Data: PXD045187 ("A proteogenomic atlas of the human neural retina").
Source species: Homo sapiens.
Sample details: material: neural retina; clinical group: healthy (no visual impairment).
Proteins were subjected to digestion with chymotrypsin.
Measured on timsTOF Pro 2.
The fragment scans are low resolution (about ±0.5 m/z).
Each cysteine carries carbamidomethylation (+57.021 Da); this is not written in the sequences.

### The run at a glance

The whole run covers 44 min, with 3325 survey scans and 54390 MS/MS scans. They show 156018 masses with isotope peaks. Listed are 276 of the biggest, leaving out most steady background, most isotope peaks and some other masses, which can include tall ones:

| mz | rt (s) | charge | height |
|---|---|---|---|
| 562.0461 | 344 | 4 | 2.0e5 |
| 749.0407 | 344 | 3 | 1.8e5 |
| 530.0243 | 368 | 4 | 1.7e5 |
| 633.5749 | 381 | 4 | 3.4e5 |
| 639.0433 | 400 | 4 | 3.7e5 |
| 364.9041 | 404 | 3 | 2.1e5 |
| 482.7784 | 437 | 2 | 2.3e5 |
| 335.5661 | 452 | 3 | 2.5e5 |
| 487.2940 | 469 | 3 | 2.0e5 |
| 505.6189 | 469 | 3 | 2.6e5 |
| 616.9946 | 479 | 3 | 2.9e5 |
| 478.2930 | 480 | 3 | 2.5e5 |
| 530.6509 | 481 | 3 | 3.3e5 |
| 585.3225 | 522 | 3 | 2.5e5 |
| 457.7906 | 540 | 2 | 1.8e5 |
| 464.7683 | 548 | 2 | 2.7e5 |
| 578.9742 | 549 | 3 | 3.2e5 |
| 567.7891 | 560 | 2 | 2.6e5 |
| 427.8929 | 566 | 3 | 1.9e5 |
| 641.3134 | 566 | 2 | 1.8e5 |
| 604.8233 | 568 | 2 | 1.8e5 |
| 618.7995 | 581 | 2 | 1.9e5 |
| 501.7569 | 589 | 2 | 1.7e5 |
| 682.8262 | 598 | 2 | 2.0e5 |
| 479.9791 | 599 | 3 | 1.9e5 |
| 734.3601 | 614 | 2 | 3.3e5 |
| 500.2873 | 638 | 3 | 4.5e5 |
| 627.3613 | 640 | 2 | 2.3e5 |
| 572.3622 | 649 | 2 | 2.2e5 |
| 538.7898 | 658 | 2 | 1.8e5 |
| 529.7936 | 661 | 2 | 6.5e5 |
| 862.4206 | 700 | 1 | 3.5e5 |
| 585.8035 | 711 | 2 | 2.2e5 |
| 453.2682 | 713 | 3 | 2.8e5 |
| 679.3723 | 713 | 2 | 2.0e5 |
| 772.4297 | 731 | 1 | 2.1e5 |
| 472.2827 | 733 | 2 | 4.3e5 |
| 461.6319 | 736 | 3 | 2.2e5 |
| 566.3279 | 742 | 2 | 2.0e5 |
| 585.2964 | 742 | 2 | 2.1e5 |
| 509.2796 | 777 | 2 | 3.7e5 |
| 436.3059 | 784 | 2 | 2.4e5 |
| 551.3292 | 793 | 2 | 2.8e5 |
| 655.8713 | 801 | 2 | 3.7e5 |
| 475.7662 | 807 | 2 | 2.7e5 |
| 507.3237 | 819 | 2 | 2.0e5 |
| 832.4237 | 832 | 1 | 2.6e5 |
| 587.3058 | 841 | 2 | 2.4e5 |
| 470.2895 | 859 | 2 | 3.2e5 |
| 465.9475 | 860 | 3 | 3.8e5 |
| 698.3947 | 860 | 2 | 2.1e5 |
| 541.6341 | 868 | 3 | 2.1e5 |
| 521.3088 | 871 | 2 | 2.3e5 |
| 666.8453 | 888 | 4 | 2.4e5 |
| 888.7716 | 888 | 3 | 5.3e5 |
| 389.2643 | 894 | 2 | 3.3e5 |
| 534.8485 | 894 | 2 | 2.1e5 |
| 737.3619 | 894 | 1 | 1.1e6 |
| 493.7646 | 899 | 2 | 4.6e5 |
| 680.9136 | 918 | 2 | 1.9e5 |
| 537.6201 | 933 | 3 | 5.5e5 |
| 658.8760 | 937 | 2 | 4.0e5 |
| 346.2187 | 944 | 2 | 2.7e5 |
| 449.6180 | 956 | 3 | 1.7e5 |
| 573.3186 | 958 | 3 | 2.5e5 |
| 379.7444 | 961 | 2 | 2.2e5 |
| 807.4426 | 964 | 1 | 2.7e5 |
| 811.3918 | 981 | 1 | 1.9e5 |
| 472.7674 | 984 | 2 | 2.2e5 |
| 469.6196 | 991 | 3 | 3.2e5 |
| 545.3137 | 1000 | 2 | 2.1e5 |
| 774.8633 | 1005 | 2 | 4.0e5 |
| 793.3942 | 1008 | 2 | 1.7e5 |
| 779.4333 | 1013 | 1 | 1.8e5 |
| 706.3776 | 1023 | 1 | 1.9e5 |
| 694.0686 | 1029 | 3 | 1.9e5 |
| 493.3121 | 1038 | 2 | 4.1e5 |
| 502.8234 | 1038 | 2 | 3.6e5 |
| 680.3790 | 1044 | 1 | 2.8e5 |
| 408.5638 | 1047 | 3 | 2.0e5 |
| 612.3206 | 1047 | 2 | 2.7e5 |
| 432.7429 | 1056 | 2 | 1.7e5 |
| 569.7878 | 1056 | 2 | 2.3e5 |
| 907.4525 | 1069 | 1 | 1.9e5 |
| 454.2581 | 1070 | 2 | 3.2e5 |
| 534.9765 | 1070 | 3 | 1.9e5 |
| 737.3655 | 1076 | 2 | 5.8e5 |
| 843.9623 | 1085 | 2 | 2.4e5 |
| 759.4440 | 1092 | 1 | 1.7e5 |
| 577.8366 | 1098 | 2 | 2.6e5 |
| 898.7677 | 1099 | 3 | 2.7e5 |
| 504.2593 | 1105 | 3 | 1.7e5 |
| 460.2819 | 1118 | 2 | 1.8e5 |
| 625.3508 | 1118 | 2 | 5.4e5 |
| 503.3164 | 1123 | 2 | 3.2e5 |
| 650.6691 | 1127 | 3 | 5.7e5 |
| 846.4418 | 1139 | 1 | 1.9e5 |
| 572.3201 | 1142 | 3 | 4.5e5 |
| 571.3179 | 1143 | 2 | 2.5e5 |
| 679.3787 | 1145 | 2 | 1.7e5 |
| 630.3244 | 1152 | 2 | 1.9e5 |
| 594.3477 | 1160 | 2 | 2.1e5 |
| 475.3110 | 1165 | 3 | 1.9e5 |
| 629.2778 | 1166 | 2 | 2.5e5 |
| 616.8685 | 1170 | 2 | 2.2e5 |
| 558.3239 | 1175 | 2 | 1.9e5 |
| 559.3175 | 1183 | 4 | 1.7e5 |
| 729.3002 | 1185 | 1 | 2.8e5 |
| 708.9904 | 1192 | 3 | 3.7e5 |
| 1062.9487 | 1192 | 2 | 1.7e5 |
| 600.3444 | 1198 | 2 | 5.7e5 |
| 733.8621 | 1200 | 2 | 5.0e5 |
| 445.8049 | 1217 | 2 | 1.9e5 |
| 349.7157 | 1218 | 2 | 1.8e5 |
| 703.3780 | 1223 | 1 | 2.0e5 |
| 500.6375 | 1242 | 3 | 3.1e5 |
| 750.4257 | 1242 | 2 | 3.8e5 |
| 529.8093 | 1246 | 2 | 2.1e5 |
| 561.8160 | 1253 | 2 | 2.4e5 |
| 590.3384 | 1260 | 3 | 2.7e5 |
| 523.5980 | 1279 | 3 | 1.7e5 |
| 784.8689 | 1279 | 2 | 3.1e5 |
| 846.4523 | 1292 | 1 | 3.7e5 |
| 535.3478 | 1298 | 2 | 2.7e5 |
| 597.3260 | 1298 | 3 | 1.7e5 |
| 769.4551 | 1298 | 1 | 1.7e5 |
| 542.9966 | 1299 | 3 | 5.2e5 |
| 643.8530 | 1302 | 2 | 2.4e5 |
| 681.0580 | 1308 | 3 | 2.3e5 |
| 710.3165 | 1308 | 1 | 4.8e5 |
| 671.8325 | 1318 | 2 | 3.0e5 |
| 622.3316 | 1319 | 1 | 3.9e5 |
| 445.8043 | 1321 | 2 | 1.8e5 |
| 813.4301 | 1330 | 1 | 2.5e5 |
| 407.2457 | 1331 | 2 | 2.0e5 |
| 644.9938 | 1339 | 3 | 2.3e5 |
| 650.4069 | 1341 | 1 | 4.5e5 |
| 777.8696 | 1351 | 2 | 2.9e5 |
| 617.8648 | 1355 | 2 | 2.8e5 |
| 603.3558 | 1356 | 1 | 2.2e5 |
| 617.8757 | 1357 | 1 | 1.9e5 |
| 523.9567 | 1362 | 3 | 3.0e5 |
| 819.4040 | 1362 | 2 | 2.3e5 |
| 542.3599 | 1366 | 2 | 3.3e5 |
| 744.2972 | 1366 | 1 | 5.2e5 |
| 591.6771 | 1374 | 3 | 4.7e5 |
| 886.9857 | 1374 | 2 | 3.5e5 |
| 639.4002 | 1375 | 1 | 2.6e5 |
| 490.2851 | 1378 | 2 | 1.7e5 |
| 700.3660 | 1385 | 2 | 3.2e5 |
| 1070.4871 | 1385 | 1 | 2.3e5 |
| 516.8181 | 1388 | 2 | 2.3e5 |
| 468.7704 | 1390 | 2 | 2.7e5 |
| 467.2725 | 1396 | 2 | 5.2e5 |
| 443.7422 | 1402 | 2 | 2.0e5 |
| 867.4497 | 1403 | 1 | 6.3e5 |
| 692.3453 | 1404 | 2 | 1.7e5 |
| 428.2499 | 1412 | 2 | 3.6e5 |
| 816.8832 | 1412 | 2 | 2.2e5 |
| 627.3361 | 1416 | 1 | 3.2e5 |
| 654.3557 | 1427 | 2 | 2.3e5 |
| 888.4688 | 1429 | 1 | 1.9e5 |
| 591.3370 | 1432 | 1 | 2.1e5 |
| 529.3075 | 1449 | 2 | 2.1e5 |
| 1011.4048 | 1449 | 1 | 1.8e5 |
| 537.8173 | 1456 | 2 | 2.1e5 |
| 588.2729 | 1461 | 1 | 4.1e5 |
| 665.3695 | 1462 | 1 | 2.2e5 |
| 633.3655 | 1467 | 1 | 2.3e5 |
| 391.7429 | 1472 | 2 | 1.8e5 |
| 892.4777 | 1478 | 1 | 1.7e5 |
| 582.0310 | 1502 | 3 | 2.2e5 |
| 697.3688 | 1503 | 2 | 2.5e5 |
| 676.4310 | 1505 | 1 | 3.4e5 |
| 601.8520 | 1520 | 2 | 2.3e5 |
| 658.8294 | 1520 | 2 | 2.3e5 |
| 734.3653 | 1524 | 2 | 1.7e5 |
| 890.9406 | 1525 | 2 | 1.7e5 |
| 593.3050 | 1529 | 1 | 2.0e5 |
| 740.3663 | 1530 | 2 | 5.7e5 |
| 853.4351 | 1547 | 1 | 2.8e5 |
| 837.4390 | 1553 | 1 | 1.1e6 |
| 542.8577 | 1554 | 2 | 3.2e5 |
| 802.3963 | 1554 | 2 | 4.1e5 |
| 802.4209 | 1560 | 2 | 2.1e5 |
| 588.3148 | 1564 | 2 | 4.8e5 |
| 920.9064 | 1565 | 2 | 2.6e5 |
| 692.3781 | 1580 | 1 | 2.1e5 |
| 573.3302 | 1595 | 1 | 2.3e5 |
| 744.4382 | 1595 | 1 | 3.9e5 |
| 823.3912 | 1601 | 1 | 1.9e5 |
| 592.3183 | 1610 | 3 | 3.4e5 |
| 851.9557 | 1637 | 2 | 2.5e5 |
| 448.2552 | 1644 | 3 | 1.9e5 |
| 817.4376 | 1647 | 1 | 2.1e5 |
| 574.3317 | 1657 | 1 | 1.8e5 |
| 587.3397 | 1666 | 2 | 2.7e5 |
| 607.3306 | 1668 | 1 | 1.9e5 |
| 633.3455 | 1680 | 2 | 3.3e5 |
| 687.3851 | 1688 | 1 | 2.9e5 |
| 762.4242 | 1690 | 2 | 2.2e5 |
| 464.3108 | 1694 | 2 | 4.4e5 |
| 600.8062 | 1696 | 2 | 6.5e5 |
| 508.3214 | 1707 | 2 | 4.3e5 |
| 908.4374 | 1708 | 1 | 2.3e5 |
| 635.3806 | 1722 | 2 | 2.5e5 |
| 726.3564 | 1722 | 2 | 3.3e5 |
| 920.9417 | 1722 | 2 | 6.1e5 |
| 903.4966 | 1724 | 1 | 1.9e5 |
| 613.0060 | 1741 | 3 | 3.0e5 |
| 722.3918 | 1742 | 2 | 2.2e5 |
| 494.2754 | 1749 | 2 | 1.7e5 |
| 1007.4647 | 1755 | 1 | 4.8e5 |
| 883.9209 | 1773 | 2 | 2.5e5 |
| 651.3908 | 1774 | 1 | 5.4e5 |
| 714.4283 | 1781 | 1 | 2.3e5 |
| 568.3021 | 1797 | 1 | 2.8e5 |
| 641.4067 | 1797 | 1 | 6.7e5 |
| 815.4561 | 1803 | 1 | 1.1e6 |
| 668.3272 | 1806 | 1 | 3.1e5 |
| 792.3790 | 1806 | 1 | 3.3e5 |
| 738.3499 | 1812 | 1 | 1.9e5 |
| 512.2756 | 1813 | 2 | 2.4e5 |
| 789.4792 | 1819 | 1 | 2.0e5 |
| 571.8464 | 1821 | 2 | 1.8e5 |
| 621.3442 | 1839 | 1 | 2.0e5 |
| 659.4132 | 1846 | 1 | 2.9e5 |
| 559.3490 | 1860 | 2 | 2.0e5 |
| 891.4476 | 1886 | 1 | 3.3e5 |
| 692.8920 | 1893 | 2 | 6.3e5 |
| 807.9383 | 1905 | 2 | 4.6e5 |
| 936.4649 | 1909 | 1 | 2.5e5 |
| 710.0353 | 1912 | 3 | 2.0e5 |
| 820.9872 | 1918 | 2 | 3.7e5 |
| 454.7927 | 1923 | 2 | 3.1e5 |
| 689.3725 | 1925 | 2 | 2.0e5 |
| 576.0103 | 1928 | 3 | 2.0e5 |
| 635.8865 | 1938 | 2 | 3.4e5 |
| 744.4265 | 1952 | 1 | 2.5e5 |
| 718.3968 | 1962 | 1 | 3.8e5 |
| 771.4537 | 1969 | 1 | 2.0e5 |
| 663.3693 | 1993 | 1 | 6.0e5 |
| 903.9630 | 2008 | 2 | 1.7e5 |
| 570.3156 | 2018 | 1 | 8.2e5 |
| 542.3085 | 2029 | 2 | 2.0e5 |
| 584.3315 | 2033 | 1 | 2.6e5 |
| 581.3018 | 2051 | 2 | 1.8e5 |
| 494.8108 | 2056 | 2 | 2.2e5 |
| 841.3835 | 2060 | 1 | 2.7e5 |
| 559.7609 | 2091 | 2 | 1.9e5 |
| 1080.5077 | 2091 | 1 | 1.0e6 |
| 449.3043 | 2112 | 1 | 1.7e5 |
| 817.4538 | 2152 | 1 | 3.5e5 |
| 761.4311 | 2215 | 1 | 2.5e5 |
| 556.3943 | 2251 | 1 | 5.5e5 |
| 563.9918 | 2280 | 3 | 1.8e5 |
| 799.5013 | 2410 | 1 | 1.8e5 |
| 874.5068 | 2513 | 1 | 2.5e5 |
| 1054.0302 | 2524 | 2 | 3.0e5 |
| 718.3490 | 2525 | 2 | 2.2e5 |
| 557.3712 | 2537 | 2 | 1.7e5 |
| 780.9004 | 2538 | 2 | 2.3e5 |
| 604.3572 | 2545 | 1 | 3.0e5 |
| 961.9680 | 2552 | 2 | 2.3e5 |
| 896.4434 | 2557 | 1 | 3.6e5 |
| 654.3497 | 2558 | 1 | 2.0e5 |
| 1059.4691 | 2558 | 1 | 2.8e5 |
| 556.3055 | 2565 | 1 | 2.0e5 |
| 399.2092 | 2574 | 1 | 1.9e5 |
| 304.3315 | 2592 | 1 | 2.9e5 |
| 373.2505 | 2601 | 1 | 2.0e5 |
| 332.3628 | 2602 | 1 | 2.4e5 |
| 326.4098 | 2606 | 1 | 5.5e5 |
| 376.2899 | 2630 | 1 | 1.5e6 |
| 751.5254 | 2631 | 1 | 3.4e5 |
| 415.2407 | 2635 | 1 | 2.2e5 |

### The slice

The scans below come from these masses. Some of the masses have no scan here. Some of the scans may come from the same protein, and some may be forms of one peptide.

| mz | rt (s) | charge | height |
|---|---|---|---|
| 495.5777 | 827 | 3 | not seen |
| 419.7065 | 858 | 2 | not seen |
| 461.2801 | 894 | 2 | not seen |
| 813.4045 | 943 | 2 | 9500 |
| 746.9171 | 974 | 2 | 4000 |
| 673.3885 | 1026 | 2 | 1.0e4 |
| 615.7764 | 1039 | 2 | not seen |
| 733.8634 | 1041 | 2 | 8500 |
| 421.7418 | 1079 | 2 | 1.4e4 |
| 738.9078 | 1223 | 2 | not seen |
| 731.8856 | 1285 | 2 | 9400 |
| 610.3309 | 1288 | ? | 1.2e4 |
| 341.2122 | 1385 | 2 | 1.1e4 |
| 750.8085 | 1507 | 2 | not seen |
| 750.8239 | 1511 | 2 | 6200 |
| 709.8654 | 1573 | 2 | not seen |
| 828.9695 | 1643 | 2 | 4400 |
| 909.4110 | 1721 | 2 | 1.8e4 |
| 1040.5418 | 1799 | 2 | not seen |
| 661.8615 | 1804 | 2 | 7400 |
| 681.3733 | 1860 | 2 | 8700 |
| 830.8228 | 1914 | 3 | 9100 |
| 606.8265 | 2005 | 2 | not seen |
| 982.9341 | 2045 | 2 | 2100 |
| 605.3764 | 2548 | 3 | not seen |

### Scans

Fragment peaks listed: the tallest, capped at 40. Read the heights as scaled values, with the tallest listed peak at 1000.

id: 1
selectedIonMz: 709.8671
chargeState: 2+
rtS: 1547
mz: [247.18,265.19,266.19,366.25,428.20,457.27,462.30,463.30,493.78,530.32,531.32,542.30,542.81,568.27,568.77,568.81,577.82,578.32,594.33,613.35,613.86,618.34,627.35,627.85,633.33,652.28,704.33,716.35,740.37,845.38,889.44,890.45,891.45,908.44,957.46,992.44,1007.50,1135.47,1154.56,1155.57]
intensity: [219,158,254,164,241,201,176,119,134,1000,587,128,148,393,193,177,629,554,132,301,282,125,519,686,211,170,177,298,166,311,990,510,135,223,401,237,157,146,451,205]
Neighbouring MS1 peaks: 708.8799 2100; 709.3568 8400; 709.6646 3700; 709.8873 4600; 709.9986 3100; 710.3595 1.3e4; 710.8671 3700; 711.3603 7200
What it could be:
1) FVSKPGGSEPPAVF: 0.99
Fragment ions: 247.18 is b2 | 265.19 is y2 | 462.30 is b4 | 493.78 is b10++ | 530.32 is y5 | 542.30 is b5-NH3 | 577.82 is b12++ or y12-H2O++ | 627.35 is b13++ or y13-H2O++ | 889.44 is b9 | 890.45 is b9 isotope | 957.46 is y10 | 1154.56 is b12

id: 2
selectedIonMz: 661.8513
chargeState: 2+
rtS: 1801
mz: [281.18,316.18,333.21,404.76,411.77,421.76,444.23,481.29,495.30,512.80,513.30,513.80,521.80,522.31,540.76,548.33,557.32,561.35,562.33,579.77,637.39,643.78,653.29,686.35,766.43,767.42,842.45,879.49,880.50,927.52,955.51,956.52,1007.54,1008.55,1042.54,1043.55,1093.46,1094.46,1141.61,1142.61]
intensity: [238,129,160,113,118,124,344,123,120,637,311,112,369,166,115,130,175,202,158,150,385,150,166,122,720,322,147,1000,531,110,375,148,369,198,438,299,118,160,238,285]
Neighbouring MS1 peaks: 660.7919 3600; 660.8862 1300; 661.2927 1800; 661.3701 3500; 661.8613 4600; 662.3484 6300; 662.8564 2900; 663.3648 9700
What it could be:
1) SDLQLERISVY: 0.99
Fragment ions: 281.18 is y2 | 316.18 is b3 | 421.76 is b7++ | 444.23 is b4 | 481.29 is y4 | 495.30 is y8-H2O++ | 521.80 is b9++ | 557.32 is b5 | 637.39 is y5 | 686.35 is b6 | 766.43 is y6 | 767.42 is y6 isotope | 842.45 is b7 | 879.49 is y7 | 880.50 is y7 isotope | 927.52 is a8 | 955.51 is b8 | 956.52 is b8 isotope | 1007.54 is y8 | 1008.55 is y8 isotope | 1042.54 is b9 | 1043.55 is b9 isotope | 1141.61 is b10

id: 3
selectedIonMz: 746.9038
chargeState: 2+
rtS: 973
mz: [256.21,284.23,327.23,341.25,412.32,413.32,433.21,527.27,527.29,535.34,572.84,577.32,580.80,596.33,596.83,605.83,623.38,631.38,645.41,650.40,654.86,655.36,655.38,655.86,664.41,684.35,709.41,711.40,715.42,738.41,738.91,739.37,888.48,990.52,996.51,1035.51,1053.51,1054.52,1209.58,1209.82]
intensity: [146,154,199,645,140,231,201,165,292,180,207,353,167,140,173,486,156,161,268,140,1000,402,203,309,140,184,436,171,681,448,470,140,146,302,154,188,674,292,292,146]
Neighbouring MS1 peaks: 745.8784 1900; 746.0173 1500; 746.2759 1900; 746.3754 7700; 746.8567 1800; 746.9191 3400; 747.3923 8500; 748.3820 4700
What it could be:
1) ALVGVGSEASSKKLM(ox): 0.99
Fragment ions: 256.21 is a3 | 284.23 is b3 | 341.25 is b4 | 412.32 is a5 | 527.29 is y10++ | 535.34 is y4 | 596.33 is y12-H2O++ | 654.86 is y13++ | 664.41 is b14++ | 709.41 is y6 | 711.40 is y14++ | 996.51 is y9 | 1035.51 is y10-H2O | 1053.51 is y10 | 1054.52 is y10 isotope | 1209.58 is y12

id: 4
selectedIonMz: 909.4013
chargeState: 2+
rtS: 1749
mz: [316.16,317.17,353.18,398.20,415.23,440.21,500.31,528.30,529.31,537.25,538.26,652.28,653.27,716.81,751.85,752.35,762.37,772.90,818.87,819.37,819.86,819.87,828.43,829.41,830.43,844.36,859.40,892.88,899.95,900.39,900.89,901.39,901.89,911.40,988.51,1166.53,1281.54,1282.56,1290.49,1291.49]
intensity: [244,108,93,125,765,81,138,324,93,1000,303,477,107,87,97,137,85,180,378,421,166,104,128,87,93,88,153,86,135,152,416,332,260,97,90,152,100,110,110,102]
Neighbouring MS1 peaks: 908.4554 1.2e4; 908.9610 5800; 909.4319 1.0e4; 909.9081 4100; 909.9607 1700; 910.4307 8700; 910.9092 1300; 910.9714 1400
What it could be:
1) WEVISDEHGIDPSGNY: 0.99
Fragment ions: 316.16 is b2 | 353.18 is y3 | 398.20 is b3-NH3 | 415.23 is b3 | 440.21 is y4 | 500.31 is a4 | 528.30 is b4 | 529.31 is b4 isotope | 537.25 is y5 | 538.26 is y5 isotope | 652.28 is y6 | 653.27 is y6 isotope | 751.85 is y14++ | 818.87 is b15++ | 859.40 is b7 | 900.89 is p-H2O++ | 1166.53 is b10 | 1281.54 is b11 | 1290.49 is y12 | 1291.49 is y12 isotope

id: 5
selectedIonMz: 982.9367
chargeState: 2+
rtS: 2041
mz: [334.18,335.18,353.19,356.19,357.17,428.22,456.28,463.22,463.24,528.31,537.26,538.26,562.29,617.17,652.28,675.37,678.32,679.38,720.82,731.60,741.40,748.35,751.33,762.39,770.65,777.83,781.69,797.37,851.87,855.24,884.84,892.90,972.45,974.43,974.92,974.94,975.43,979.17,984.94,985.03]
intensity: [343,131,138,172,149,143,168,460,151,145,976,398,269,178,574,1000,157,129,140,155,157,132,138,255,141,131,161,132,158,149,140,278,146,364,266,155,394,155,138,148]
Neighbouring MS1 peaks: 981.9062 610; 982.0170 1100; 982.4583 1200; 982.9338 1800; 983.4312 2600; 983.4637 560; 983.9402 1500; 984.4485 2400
Against scan 4, this peptide measures about 147.07 Da heavier. The peaks in common include that scan's y3, y5 and y6. Moved by the same mass: that scan's b2 to 463.22 (b3 here), b3 to 562.29 (b4 here), b4 to 675.37 (b5 here).
What it could be:
1) FWEVISDEHGIDPSGNY: 0.99
Fragment ions: 334.18 is b2 | 353.19 is y3 | 463.22 is b3 | 537.26 is y5 | 538.26 is y5 isotope | 562.29 is b4 | 652.28 is y6 | 675.37 is b5 | 748.35 is y7-NH3 | 762.39 is b6 | 974.43 is p-H2O++

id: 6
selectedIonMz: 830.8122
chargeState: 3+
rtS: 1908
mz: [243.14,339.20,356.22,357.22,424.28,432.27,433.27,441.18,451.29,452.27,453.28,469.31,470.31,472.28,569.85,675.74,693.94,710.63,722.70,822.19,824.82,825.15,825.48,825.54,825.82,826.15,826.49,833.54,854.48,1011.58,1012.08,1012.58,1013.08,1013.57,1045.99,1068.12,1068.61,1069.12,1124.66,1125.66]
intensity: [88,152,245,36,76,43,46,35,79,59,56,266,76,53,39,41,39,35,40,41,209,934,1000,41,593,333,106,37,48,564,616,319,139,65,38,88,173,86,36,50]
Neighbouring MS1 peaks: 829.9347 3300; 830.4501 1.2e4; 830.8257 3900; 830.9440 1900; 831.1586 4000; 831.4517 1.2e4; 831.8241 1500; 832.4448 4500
What it could be:
1) IEVIEKLLKDKSTLVAGSVVMAF: 0.85
2) other: 0.15
Fragment ions: 243.14 is b2 | 825.15 is p-H2O+++ | 825.48 is b7 | 833.54 is y16++ | 1124.66 is y21++

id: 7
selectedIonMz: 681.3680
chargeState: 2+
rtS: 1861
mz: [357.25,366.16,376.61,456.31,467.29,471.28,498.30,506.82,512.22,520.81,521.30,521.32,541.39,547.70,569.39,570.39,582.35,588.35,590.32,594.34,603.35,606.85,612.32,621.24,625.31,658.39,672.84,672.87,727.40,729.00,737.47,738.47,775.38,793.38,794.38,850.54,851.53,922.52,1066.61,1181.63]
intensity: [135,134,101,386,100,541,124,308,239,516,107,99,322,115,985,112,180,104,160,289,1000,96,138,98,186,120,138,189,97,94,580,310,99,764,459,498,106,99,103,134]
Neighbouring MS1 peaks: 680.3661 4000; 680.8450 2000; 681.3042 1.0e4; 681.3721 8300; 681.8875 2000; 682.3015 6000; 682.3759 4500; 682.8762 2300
What it could be:
1) KVEVLPALTDNY: 0.99
Fragment ions: 357.25 is b3 | 456.31 is b4 | 512.22 is y4 | 541.39 is a5 | 569.39 is b5 | 570.39 is b5 isotope | 625.31 is y5 | 737.47 is b7 | 738.47 is b7 isotope | 775.38 is y7-H2O | 793.38 is y7 | 794.38 is y7 isotope | 850.54 is b8 | 851.53 is b8 isotope | 1066.61 is b10

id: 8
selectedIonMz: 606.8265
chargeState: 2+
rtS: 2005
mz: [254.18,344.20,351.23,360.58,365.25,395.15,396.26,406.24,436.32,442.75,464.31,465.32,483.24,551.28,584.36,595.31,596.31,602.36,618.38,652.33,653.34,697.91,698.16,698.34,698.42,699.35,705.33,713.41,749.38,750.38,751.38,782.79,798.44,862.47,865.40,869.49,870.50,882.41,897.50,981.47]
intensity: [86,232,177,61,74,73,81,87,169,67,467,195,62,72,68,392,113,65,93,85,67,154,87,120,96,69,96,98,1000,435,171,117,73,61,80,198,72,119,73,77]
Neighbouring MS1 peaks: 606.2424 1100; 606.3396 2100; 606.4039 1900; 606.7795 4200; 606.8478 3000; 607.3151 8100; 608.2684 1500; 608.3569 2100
What it could be:
1) VGPPLPGPPGPPM: 0.99
Fragment ions: 254.18 is b3 | 344.20 is y3 | 351.23 is b4 | 436.32 is a5 | 464.31 is b5 | 465.32 is b5 isotope | 595.31 is y6 | 596.31 is y6 isotope | 618.38 is b7 | 652.33 is y7 | 749.38 is y8 | 750.38 is y8 isotope | 862.47 is y9 | 869.49 is b10 | 870.50 is b10 isotope

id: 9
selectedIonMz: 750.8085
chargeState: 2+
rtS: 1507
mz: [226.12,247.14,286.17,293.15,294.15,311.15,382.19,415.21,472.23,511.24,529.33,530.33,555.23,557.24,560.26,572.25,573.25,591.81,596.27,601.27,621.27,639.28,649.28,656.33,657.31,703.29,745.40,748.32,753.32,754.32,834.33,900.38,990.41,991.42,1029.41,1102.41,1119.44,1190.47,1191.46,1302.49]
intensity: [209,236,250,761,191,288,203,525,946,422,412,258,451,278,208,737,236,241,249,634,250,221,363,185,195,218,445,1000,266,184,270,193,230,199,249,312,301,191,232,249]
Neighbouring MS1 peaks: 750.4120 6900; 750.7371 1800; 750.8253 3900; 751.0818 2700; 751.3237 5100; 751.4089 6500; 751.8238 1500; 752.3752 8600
What it could be:
1) ADVGEEFNQEAEY: 0.99
Fragment ions: 286.17 is b3 | 293.15 is y2-H2O | 311.15 is y2 | 382.19 is y3 | 472.23 is b5 | 511.24 is y4 | 601.27 is b6 | 621.27 is y5-H2O | 639.28 is y5 | 748.32 is b7 | 753.32 is y6 | 834.33 is a8 | 900.38 is y7 | 990.41 is b9 | 1029.41 is y8 | 1102.41 is b10-NH3 | 1119.44 is b10 | 1190.47 is b11 | 1302.49 is b12-NH3

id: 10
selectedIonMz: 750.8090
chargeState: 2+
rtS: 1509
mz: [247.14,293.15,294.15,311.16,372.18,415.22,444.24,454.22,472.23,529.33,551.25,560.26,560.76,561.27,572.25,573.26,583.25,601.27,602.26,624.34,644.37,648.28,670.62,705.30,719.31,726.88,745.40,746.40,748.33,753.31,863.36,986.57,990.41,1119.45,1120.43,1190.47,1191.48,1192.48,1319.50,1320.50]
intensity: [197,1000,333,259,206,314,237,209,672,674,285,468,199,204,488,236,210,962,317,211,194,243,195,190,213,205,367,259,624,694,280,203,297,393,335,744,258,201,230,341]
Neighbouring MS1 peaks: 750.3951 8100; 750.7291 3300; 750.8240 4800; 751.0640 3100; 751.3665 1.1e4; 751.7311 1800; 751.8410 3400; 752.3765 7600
The same precursor as scan 9 and at about the same time. Shared peaks include scan 9's b5, b6, b7, b9, b10, b11, y2 and y6.
What it could be:
1) ADVGEEFNQEAEY: 0.99
Fragment ions: 293.15 is y2-H2O | 311.16 is y2 | 444.24 is a5 | 454.22 is b5-H2O | 472.23 is b5 | 583.25 is b6-H2O | 601.27 is b6 | 602.26 is b6 isotope | 748.33 is b7 | 753.31 is y6 | 990.41 is b9 | 1119.45 is b10 | 1120.43 is b10 isotope | 1190.47 is b11 | 1191.48 is b11 isotope | 1319.50 is b12

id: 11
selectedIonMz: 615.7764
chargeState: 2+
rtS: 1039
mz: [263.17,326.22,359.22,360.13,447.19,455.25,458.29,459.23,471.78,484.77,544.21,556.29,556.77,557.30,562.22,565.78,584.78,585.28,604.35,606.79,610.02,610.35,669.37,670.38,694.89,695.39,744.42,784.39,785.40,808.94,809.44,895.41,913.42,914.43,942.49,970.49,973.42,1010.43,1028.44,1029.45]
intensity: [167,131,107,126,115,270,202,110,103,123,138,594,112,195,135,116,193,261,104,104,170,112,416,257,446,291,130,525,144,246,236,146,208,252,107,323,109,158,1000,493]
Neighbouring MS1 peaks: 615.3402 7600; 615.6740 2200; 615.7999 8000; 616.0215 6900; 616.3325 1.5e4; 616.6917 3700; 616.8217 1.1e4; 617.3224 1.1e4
What it could be:
1) TTDEDLTEAVH: 0.99
Fragment ions: 326.22 is y3 | 447.19 is b4 | 455.25 is y4 | 544.21 is b5-H2O | 556.29 is y5 | 562.22 is b5 | 606.79 is p-H2O++ | 669.37 is y6 | 784.39 is y7 | 785.40 is y7 isotope | 895.41 is y8-H2O | 913.42 is y8 | 1010.43 is y9-H2O | 1028.44 is y9 | 1029.45 is y9 isotope

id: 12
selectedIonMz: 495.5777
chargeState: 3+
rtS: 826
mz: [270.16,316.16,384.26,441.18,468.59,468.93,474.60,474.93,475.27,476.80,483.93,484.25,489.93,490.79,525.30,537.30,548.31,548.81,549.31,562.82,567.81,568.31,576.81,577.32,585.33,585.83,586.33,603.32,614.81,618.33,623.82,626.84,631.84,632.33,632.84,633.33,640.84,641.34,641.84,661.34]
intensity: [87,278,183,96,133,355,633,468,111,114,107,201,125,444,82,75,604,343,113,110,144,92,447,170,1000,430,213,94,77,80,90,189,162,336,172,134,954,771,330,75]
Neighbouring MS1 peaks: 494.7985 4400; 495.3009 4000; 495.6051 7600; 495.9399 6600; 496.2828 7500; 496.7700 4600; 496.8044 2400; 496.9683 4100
What it could be:
1) NIRKPNEGADGQW: 0.99
Fragment ions: 316.16 is y2-NH3 | 384.26 is b3 | 489.93 is p-H2O+++ | 490.79 is b9++ | 548.31 is b10++ | 576.81 is b11++ | 640.84 is b12++

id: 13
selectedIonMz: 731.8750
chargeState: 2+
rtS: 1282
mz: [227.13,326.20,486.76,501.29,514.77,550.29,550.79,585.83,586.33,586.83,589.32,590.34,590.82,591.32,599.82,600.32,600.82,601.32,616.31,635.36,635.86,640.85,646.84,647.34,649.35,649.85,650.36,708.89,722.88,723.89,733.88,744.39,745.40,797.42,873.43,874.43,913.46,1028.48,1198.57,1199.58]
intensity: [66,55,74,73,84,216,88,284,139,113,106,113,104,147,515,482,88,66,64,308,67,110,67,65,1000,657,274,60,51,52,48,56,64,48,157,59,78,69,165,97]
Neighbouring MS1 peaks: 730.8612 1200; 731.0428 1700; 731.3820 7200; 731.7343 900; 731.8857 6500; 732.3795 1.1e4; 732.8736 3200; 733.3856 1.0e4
What it could be:
1) VADSKDKEPEVVF: 0.99
Fragment ions: 501.29 is b5 | 550.29 is b10++ | 589.32 is y10++ | 590.34 is y5 | 590.82 is b11-H2O++ | 599.82 is b11++ | 616.31 is b6 | 646.84 is y11++ | 649.35 is b12++ | 722.88 is p-H2O++ | 744.39 is b7 | 873.43 is b8 | 874.43 is b8 isotope | 1198.57 is b11 | 1199.58 is b11 isotope

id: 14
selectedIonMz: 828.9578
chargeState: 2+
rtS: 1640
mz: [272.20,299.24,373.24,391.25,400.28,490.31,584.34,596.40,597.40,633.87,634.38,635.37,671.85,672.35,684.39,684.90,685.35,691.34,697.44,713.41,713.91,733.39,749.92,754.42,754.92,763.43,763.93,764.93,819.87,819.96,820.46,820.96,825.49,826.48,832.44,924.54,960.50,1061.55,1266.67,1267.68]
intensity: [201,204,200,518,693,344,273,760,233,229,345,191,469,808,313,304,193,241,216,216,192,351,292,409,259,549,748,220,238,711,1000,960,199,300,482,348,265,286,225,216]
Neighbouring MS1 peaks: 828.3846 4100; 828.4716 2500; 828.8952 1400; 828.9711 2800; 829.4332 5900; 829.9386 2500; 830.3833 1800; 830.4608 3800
What it could be:
1) LGKTPVTQVNEVTGTL: 0.99
Fragment ions: 272.20 is y3-H2O | 299.24 is b3 | 373.24 is y4-H2O | 391.25 is y4 | 400.28 is b4 | 490.31 is y5 | 584.34 is b11++ | 596.40 is b6 | 597.40 is b6 isotope | 633.87 is b12++ | 684.39 is b13++ | 697.44 is b7 | 733.39 is y7 | 763.43 is b15++ or y15-H2O++ | 819.96 is p-H2O++ | 825.49 is b8 | 832.44 is y8 | 924.54 is b9 | 960.50 is y9 | 1061.55 is y10 | 1266.67 is b12 | 1267.68 is b12 isotope

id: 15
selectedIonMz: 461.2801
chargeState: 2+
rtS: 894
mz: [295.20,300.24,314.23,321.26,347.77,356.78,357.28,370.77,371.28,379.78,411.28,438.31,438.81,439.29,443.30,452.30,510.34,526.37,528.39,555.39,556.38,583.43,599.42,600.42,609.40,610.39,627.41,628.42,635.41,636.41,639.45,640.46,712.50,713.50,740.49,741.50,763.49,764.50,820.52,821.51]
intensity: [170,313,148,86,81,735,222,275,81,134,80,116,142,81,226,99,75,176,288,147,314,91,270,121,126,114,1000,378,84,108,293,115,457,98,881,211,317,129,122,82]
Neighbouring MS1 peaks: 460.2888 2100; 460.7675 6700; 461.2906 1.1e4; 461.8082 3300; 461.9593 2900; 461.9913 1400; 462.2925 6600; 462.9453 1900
What it could be:
1) TGKRIALY: 0.99
Fragment ions: 295.20 is y2 | 443.30 is b4 | 452.30 is p-H2O++ | 528.39 is a5 | 556.38 is b5 | 599.42 is a6 | 609.40 is b6-H2O | 627.41 is b6 | 628.42 is b6 isotope | 635.41 is y5 | 740.49 is b7 | 741.50 is b7 isotope | 763.49 is y6 | 764.50 is y6 isotope | 820.52 is y7 | 821.51 is y7 isotope

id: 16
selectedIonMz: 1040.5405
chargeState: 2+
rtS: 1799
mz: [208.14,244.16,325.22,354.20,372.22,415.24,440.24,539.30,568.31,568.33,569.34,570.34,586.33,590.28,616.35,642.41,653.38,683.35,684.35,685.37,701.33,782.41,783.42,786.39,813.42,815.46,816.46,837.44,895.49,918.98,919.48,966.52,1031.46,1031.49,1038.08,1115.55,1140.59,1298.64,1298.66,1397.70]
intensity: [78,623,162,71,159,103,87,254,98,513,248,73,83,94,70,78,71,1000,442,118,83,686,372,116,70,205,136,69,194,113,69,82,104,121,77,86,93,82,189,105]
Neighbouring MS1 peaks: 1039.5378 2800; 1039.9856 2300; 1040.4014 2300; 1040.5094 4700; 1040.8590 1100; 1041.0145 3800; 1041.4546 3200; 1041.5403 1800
What it could be:
1) LVIDDETKEAAIVDPVQPQ: 0.99
Fragment ions: 244.16 is y2 | 354.20 is y3-H2O | 372.22 is y3 | 539.30 is b5-NH3 | 568.33 is y5 | 569.34 is y5 isotope | 683.35 is y6 | 684.35 is y6 isotope | 685.37 is b6 | 782.41 is y7 | 783.42 is y7 isotope | 786.39 is b7 | 895.49 is y8 | 918.98 is b17++ | 966.52 is y9 | 1031.49 is p-H2O++ | 1298.66 is b12 | 1397.70 is b13

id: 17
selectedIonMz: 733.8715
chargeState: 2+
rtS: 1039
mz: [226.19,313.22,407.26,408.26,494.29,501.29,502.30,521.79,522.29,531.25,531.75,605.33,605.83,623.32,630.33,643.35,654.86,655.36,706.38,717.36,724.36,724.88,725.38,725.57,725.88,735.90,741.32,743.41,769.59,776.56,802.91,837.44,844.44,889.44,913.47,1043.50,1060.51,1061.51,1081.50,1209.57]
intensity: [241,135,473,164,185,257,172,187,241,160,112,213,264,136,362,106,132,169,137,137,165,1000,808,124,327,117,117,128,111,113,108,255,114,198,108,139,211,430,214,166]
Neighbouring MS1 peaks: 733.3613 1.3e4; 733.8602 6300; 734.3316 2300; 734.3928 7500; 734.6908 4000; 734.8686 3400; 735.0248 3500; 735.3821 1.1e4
What it could be:
1) GTVKDELTESPKY: 0.99
Fragment ions: 407.26 is y3 | 408.26 is y3 isotope | 494.29 is y4 | 501.29 is b5 | 605.33 is y5-H2O or y10++ | 623.32 is y5 | 630.33 is b6 | 643.35 is b12++ | 654.86 is y11++ | 706.38 is y6-H2O | 724.36 is y6 | 724.88 is p-H2O++ | 743.41 is b7 | 837.44 is y7 | 844.44 is b8 | 1043.50 is b10-NH3 | 1060.51 is b10 | 1081.50 is y9 | 1209.57 is y10

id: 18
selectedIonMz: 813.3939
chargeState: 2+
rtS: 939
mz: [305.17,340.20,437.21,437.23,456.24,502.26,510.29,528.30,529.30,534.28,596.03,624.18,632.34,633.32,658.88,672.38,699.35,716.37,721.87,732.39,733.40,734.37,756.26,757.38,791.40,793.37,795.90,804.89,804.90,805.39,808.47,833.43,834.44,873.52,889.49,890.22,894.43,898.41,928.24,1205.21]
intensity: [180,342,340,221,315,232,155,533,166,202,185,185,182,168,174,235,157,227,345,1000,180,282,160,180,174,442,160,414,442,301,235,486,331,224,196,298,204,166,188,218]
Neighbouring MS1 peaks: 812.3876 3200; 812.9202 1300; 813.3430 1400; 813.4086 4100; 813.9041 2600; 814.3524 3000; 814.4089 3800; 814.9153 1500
What it could be:
1) HGQNPVVTPCNKQF: 0.90
Fragment ions: 305.17 is b3-H2O | 437.21 is b4 | 534.28 is b5 | 633.32 is b6 | 716.37 is y12++ | 732.39 is b7 | 733.40 is b7 isotope | 793.37 is y6 | 804.89 is p-H2O++ | 833.43 is b8 | 834.44 is b8 isotope | 894.43 is y7

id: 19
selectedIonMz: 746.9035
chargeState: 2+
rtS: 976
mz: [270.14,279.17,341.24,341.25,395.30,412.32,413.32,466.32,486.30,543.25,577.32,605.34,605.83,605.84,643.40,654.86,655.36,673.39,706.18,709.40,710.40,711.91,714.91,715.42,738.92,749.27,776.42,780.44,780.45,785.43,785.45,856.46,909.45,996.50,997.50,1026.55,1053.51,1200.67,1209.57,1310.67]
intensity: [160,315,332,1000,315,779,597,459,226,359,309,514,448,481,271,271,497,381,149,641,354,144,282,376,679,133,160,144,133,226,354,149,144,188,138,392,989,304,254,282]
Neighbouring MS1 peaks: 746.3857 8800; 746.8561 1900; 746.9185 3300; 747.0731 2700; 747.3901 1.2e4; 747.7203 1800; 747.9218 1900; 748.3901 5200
Same precursor as scan 3 and at about the same time. Recurring here: that scan's b4, y6, y9, y10, y12 and y13++.
What it could be:
1) ALVGVGSEASSKKLM(ox): 0.99
Fragment ions: 279.17 is y2 | 341.25 is b4 | 412.32 is a5 | 605.34 is y12++ or y5-NH3 | 654.86 is y13++ | 709.40 is y6 | 710.40 is y6 isotope | 780.44 is y7 | 909.45 is y8 | 996.50 is y9 | 997.50 is y9 isotope | 1053.51 is y10 | 1209.57 is y12 | 1310.67 is b14-NH3

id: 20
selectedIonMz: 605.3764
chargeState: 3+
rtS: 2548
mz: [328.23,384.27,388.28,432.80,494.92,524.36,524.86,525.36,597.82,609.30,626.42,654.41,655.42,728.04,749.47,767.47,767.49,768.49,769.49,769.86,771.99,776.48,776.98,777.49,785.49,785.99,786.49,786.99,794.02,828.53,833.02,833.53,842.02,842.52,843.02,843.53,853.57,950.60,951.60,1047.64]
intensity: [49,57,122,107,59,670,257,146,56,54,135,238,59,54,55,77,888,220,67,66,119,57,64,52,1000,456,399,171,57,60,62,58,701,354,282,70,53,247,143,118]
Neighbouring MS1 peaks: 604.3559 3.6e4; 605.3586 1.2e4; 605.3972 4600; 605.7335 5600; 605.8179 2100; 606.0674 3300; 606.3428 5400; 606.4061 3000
What it could be:
1) EVVRGLLPPLRIPELL: 0.99
Fragment ions: 328.23 is b3 | 384.27 is b7++ | 432.80 is b8++ | 524.36 is y9++ | 626.42 is a6 | 654.41 is b6 | 655.42 is b6 isotope | 749.47 is b7-H2O | 767.49 is b7 | 768.49 is b7 isotope | 776.48 is b14-H2O++ | 785.49 is b14++ | 833.02 is b15-H2O++ | 842.02 is b15++ | 853.57 is y7 | 950.60 is y8 | 951.60 is y8 isotope | 1047.64 is y9

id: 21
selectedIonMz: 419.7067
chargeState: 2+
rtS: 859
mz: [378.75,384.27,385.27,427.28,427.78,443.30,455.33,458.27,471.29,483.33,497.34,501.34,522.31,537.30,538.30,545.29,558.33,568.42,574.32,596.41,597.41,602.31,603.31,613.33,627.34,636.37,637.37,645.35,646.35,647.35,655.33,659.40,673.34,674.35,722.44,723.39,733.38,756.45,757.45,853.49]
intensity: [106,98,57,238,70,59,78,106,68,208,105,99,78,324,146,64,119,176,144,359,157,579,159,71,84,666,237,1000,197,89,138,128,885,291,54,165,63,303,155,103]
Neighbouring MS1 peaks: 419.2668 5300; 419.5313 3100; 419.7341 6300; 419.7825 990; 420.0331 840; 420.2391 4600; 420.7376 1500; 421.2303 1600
What it could be:
1) DSVRSGAF: 0.99
Fragment ions: 458.27 is b4 | 537.30 is y5 | 538.30 is y5 isotope | 545.29 is b5 | 574.32 is a6 | 602.31 is b6 | 603.31 is b6 isotope | 636.37 is y6 | 637.37 is y6 isotope | 655.33 is b7-H2O | 673.34 is b7 | 674.35 is b7 isotope | 723.39 is y7

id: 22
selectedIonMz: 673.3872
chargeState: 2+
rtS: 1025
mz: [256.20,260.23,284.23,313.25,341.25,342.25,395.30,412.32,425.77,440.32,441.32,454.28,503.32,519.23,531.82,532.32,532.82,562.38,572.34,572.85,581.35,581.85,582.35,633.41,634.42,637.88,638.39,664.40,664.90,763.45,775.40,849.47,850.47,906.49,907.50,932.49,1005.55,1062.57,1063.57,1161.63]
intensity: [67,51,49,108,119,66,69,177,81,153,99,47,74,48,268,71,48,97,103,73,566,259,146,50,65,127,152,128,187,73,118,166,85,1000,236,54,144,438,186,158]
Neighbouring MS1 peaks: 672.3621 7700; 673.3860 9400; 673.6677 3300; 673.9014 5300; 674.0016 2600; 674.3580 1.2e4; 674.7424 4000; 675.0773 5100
Against scan 19, the neutral mass is about 147.03 Da lighter. The peaks in common include that scan's b4. Shifted by that mass: that scan's y6 to 562.38 (y5 here), y7 to 633.41 (y6 here), y9 to 849.47 (y8 here), y10 to 906.49 (y9 here), y12 to 1062.57 (y11 here).
What it could be:
1) ALVGVGSEASSKKL: 0.99
Fragment ions: 256.20 is a3 | 260.23 is y2 | 284.23 is b3 | 313.25 is a4 | 341.25 is b4 | 412.32 is a5 | 440.32 is b5 | 503.32 is y10++ | 531.82 is y11++ | 562.38 is y5 | 572.34 is y12-H2O++ | 581.35 is y12++ | 633.41 is y6 | 637.88 is y13++ | 664.40 is p-H2O++ | 849.47 is y8 | 850.47 is y8 isotope | 906.49 is y9 | 907.50 is y9 isotope | 1005.55 is y10 | 1062.57 is y11 | 1063.57 is y11 isotope | 1161.63 is y12

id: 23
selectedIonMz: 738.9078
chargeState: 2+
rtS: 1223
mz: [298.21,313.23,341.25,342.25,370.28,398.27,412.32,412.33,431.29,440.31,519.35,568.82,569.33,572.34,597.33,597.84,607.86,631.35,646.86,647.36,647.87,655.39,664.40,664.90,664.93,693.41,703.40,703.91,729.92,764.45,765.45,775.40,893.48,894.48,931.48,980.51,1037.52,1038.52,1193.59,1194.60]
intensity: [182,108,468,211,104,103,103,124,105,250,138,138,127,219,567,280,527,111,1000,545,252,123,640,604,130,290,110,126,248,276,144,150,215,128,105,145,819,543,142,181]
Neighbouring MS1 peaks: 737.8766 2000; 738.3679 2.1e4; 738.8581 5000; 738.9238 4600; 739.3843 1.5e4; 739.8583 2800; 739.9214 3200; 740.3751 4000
Against scan 19, the neutral mass is about 15.99 Da lighter. Recurring here: that scan's b4. Shifted by that mass: that scan's y6 to 693.41, y7 to 764.45, y8 to 893.48, y9 to 980.51, y10 to 1037.52.
What it could be:
1) ALVGVGSEASSKKLM: 0.99
Fragment ions: 313.23 is a4 | 341.25 is b4 | 412.33 is a5 | 440.31 is b5 | 519.35 is y4 | 568.82 is y11++ | 597.33 is y12++ | 607.86 is b13++ | 646.86 is y13++ | 664.40 is b14++ | 693.41 is y6 | 703.40 is y14++ | 729.92 is p-H2O++ | 764.45 is y7 | 765.45 is y7 isotope | 893.48 is y8 | 894.48 is y8 isotope | 980.51 is y9 | 1037.52 is y10 | 1038.52 is y10 isotope | 1193.59 is y12

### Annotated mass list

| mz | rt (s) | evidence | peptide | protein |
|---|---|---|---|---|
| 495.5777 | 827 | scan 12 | NIRKPNEGADGQW | SERBP1 |
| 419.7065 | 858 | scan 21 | DSVRSGAF | TUBB3 |
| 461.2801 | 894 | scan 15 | TGKRIALY | CPSF6 |
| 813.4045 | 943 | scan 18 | HGQNPVVTPCNKQF | CPSF6 |
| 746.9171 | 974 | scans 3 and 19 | ALVGVGSEASSKKLM(ox) | CPSF6 |
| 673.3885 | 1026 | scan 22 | ALVGVGSEASSKKL | CPSF6 |
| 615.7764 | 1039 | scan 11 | TTDEDLTEAVH | CPSF6 |
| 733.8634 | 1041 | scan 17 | GTVKDELTESPKY | SERBP1 |
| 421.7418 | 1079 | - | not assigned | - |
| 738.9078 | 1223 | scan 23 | ALVGVGSEASSKKLM | CPSF6 |
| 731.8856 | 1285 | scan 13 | VADSKDKEPEVVF | PAFAH1B3 |
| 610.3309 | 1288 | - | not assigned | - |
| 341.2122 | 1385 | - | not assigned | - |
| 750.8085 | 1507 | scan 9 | ADVGEEFNQEAEY | CPSF6 |
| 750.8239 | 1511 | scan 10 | ADVGEEFNQEAEY | CPSF6 |
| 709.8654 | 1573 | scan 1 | FVSKPGGSEPPAVF | HAGH |
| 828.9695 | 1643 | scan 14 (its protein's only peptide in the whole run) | LGKTPVTQVNEVTGTL | MRPL49 (rests on one peptide) |
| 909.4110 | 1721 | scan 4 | WEVISDEHGIDPSGNY | TUBB3 |
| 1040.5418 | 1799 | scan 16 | LVIDDETKEAAIVDPVQPQ | HAGH |
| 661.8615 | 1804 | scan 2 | SDLQLERISVY | TUBB3 |
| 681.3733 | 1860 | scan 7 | KVEVLPALTDNY | HAGH |
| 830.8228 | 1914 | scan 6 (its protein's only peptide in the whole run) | IEVIEKLLKDKSTLVAGSVVMAF | AP3B1 (rests on one peptide) |
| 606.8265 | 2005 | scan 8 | VGPPLPGPPGPPM | RBM42 |
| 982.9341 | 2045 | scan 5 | FWEVISDEHGIDPSGNY | TUBB3 |
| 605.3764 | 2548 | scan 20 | EVVRGLLPPLRIPELL | RBM42 |

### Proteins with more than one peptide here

- Scans 1, 7 and 16: 3 peptides of Hydroxyacylglutathione hydrolase, mitochondrial (HAGH, Q16775). These scans cover residues 50-61, 64-82 and 166-179 of its 308 residues.
- Scans 2, 4, 5 and 21: 4 peptides of Tubulin beta-3 chain (TUBB3, Q13509). These scans cover residues 20-36, 40-50 and 74-81 of its 450 residues.
- Scans 3, 9, 10, 11, 15, 18, 19, 22 and 23: 6 peptides of Cleavage and polyadenylation specificity factor subunit 6 (CPSF6, Q16630). These scans cover residues 12-24, 77-84, 92-102, 127-141 and 150-163 of its 551 residues.
- Scans 8 and 20: 2 peptides of RNA-binding protein 42 (RBM42, Q9BTD8). These scans cover residues 193-205 and 303-318 of its 480 residues.
- Scans 12 and 17: 2 peptides of SERPINE1 mRNA-binding protein 1 (SERBP1, Q8NC51). These scans cover residues 225-237 and 307-319 of its 408 residues.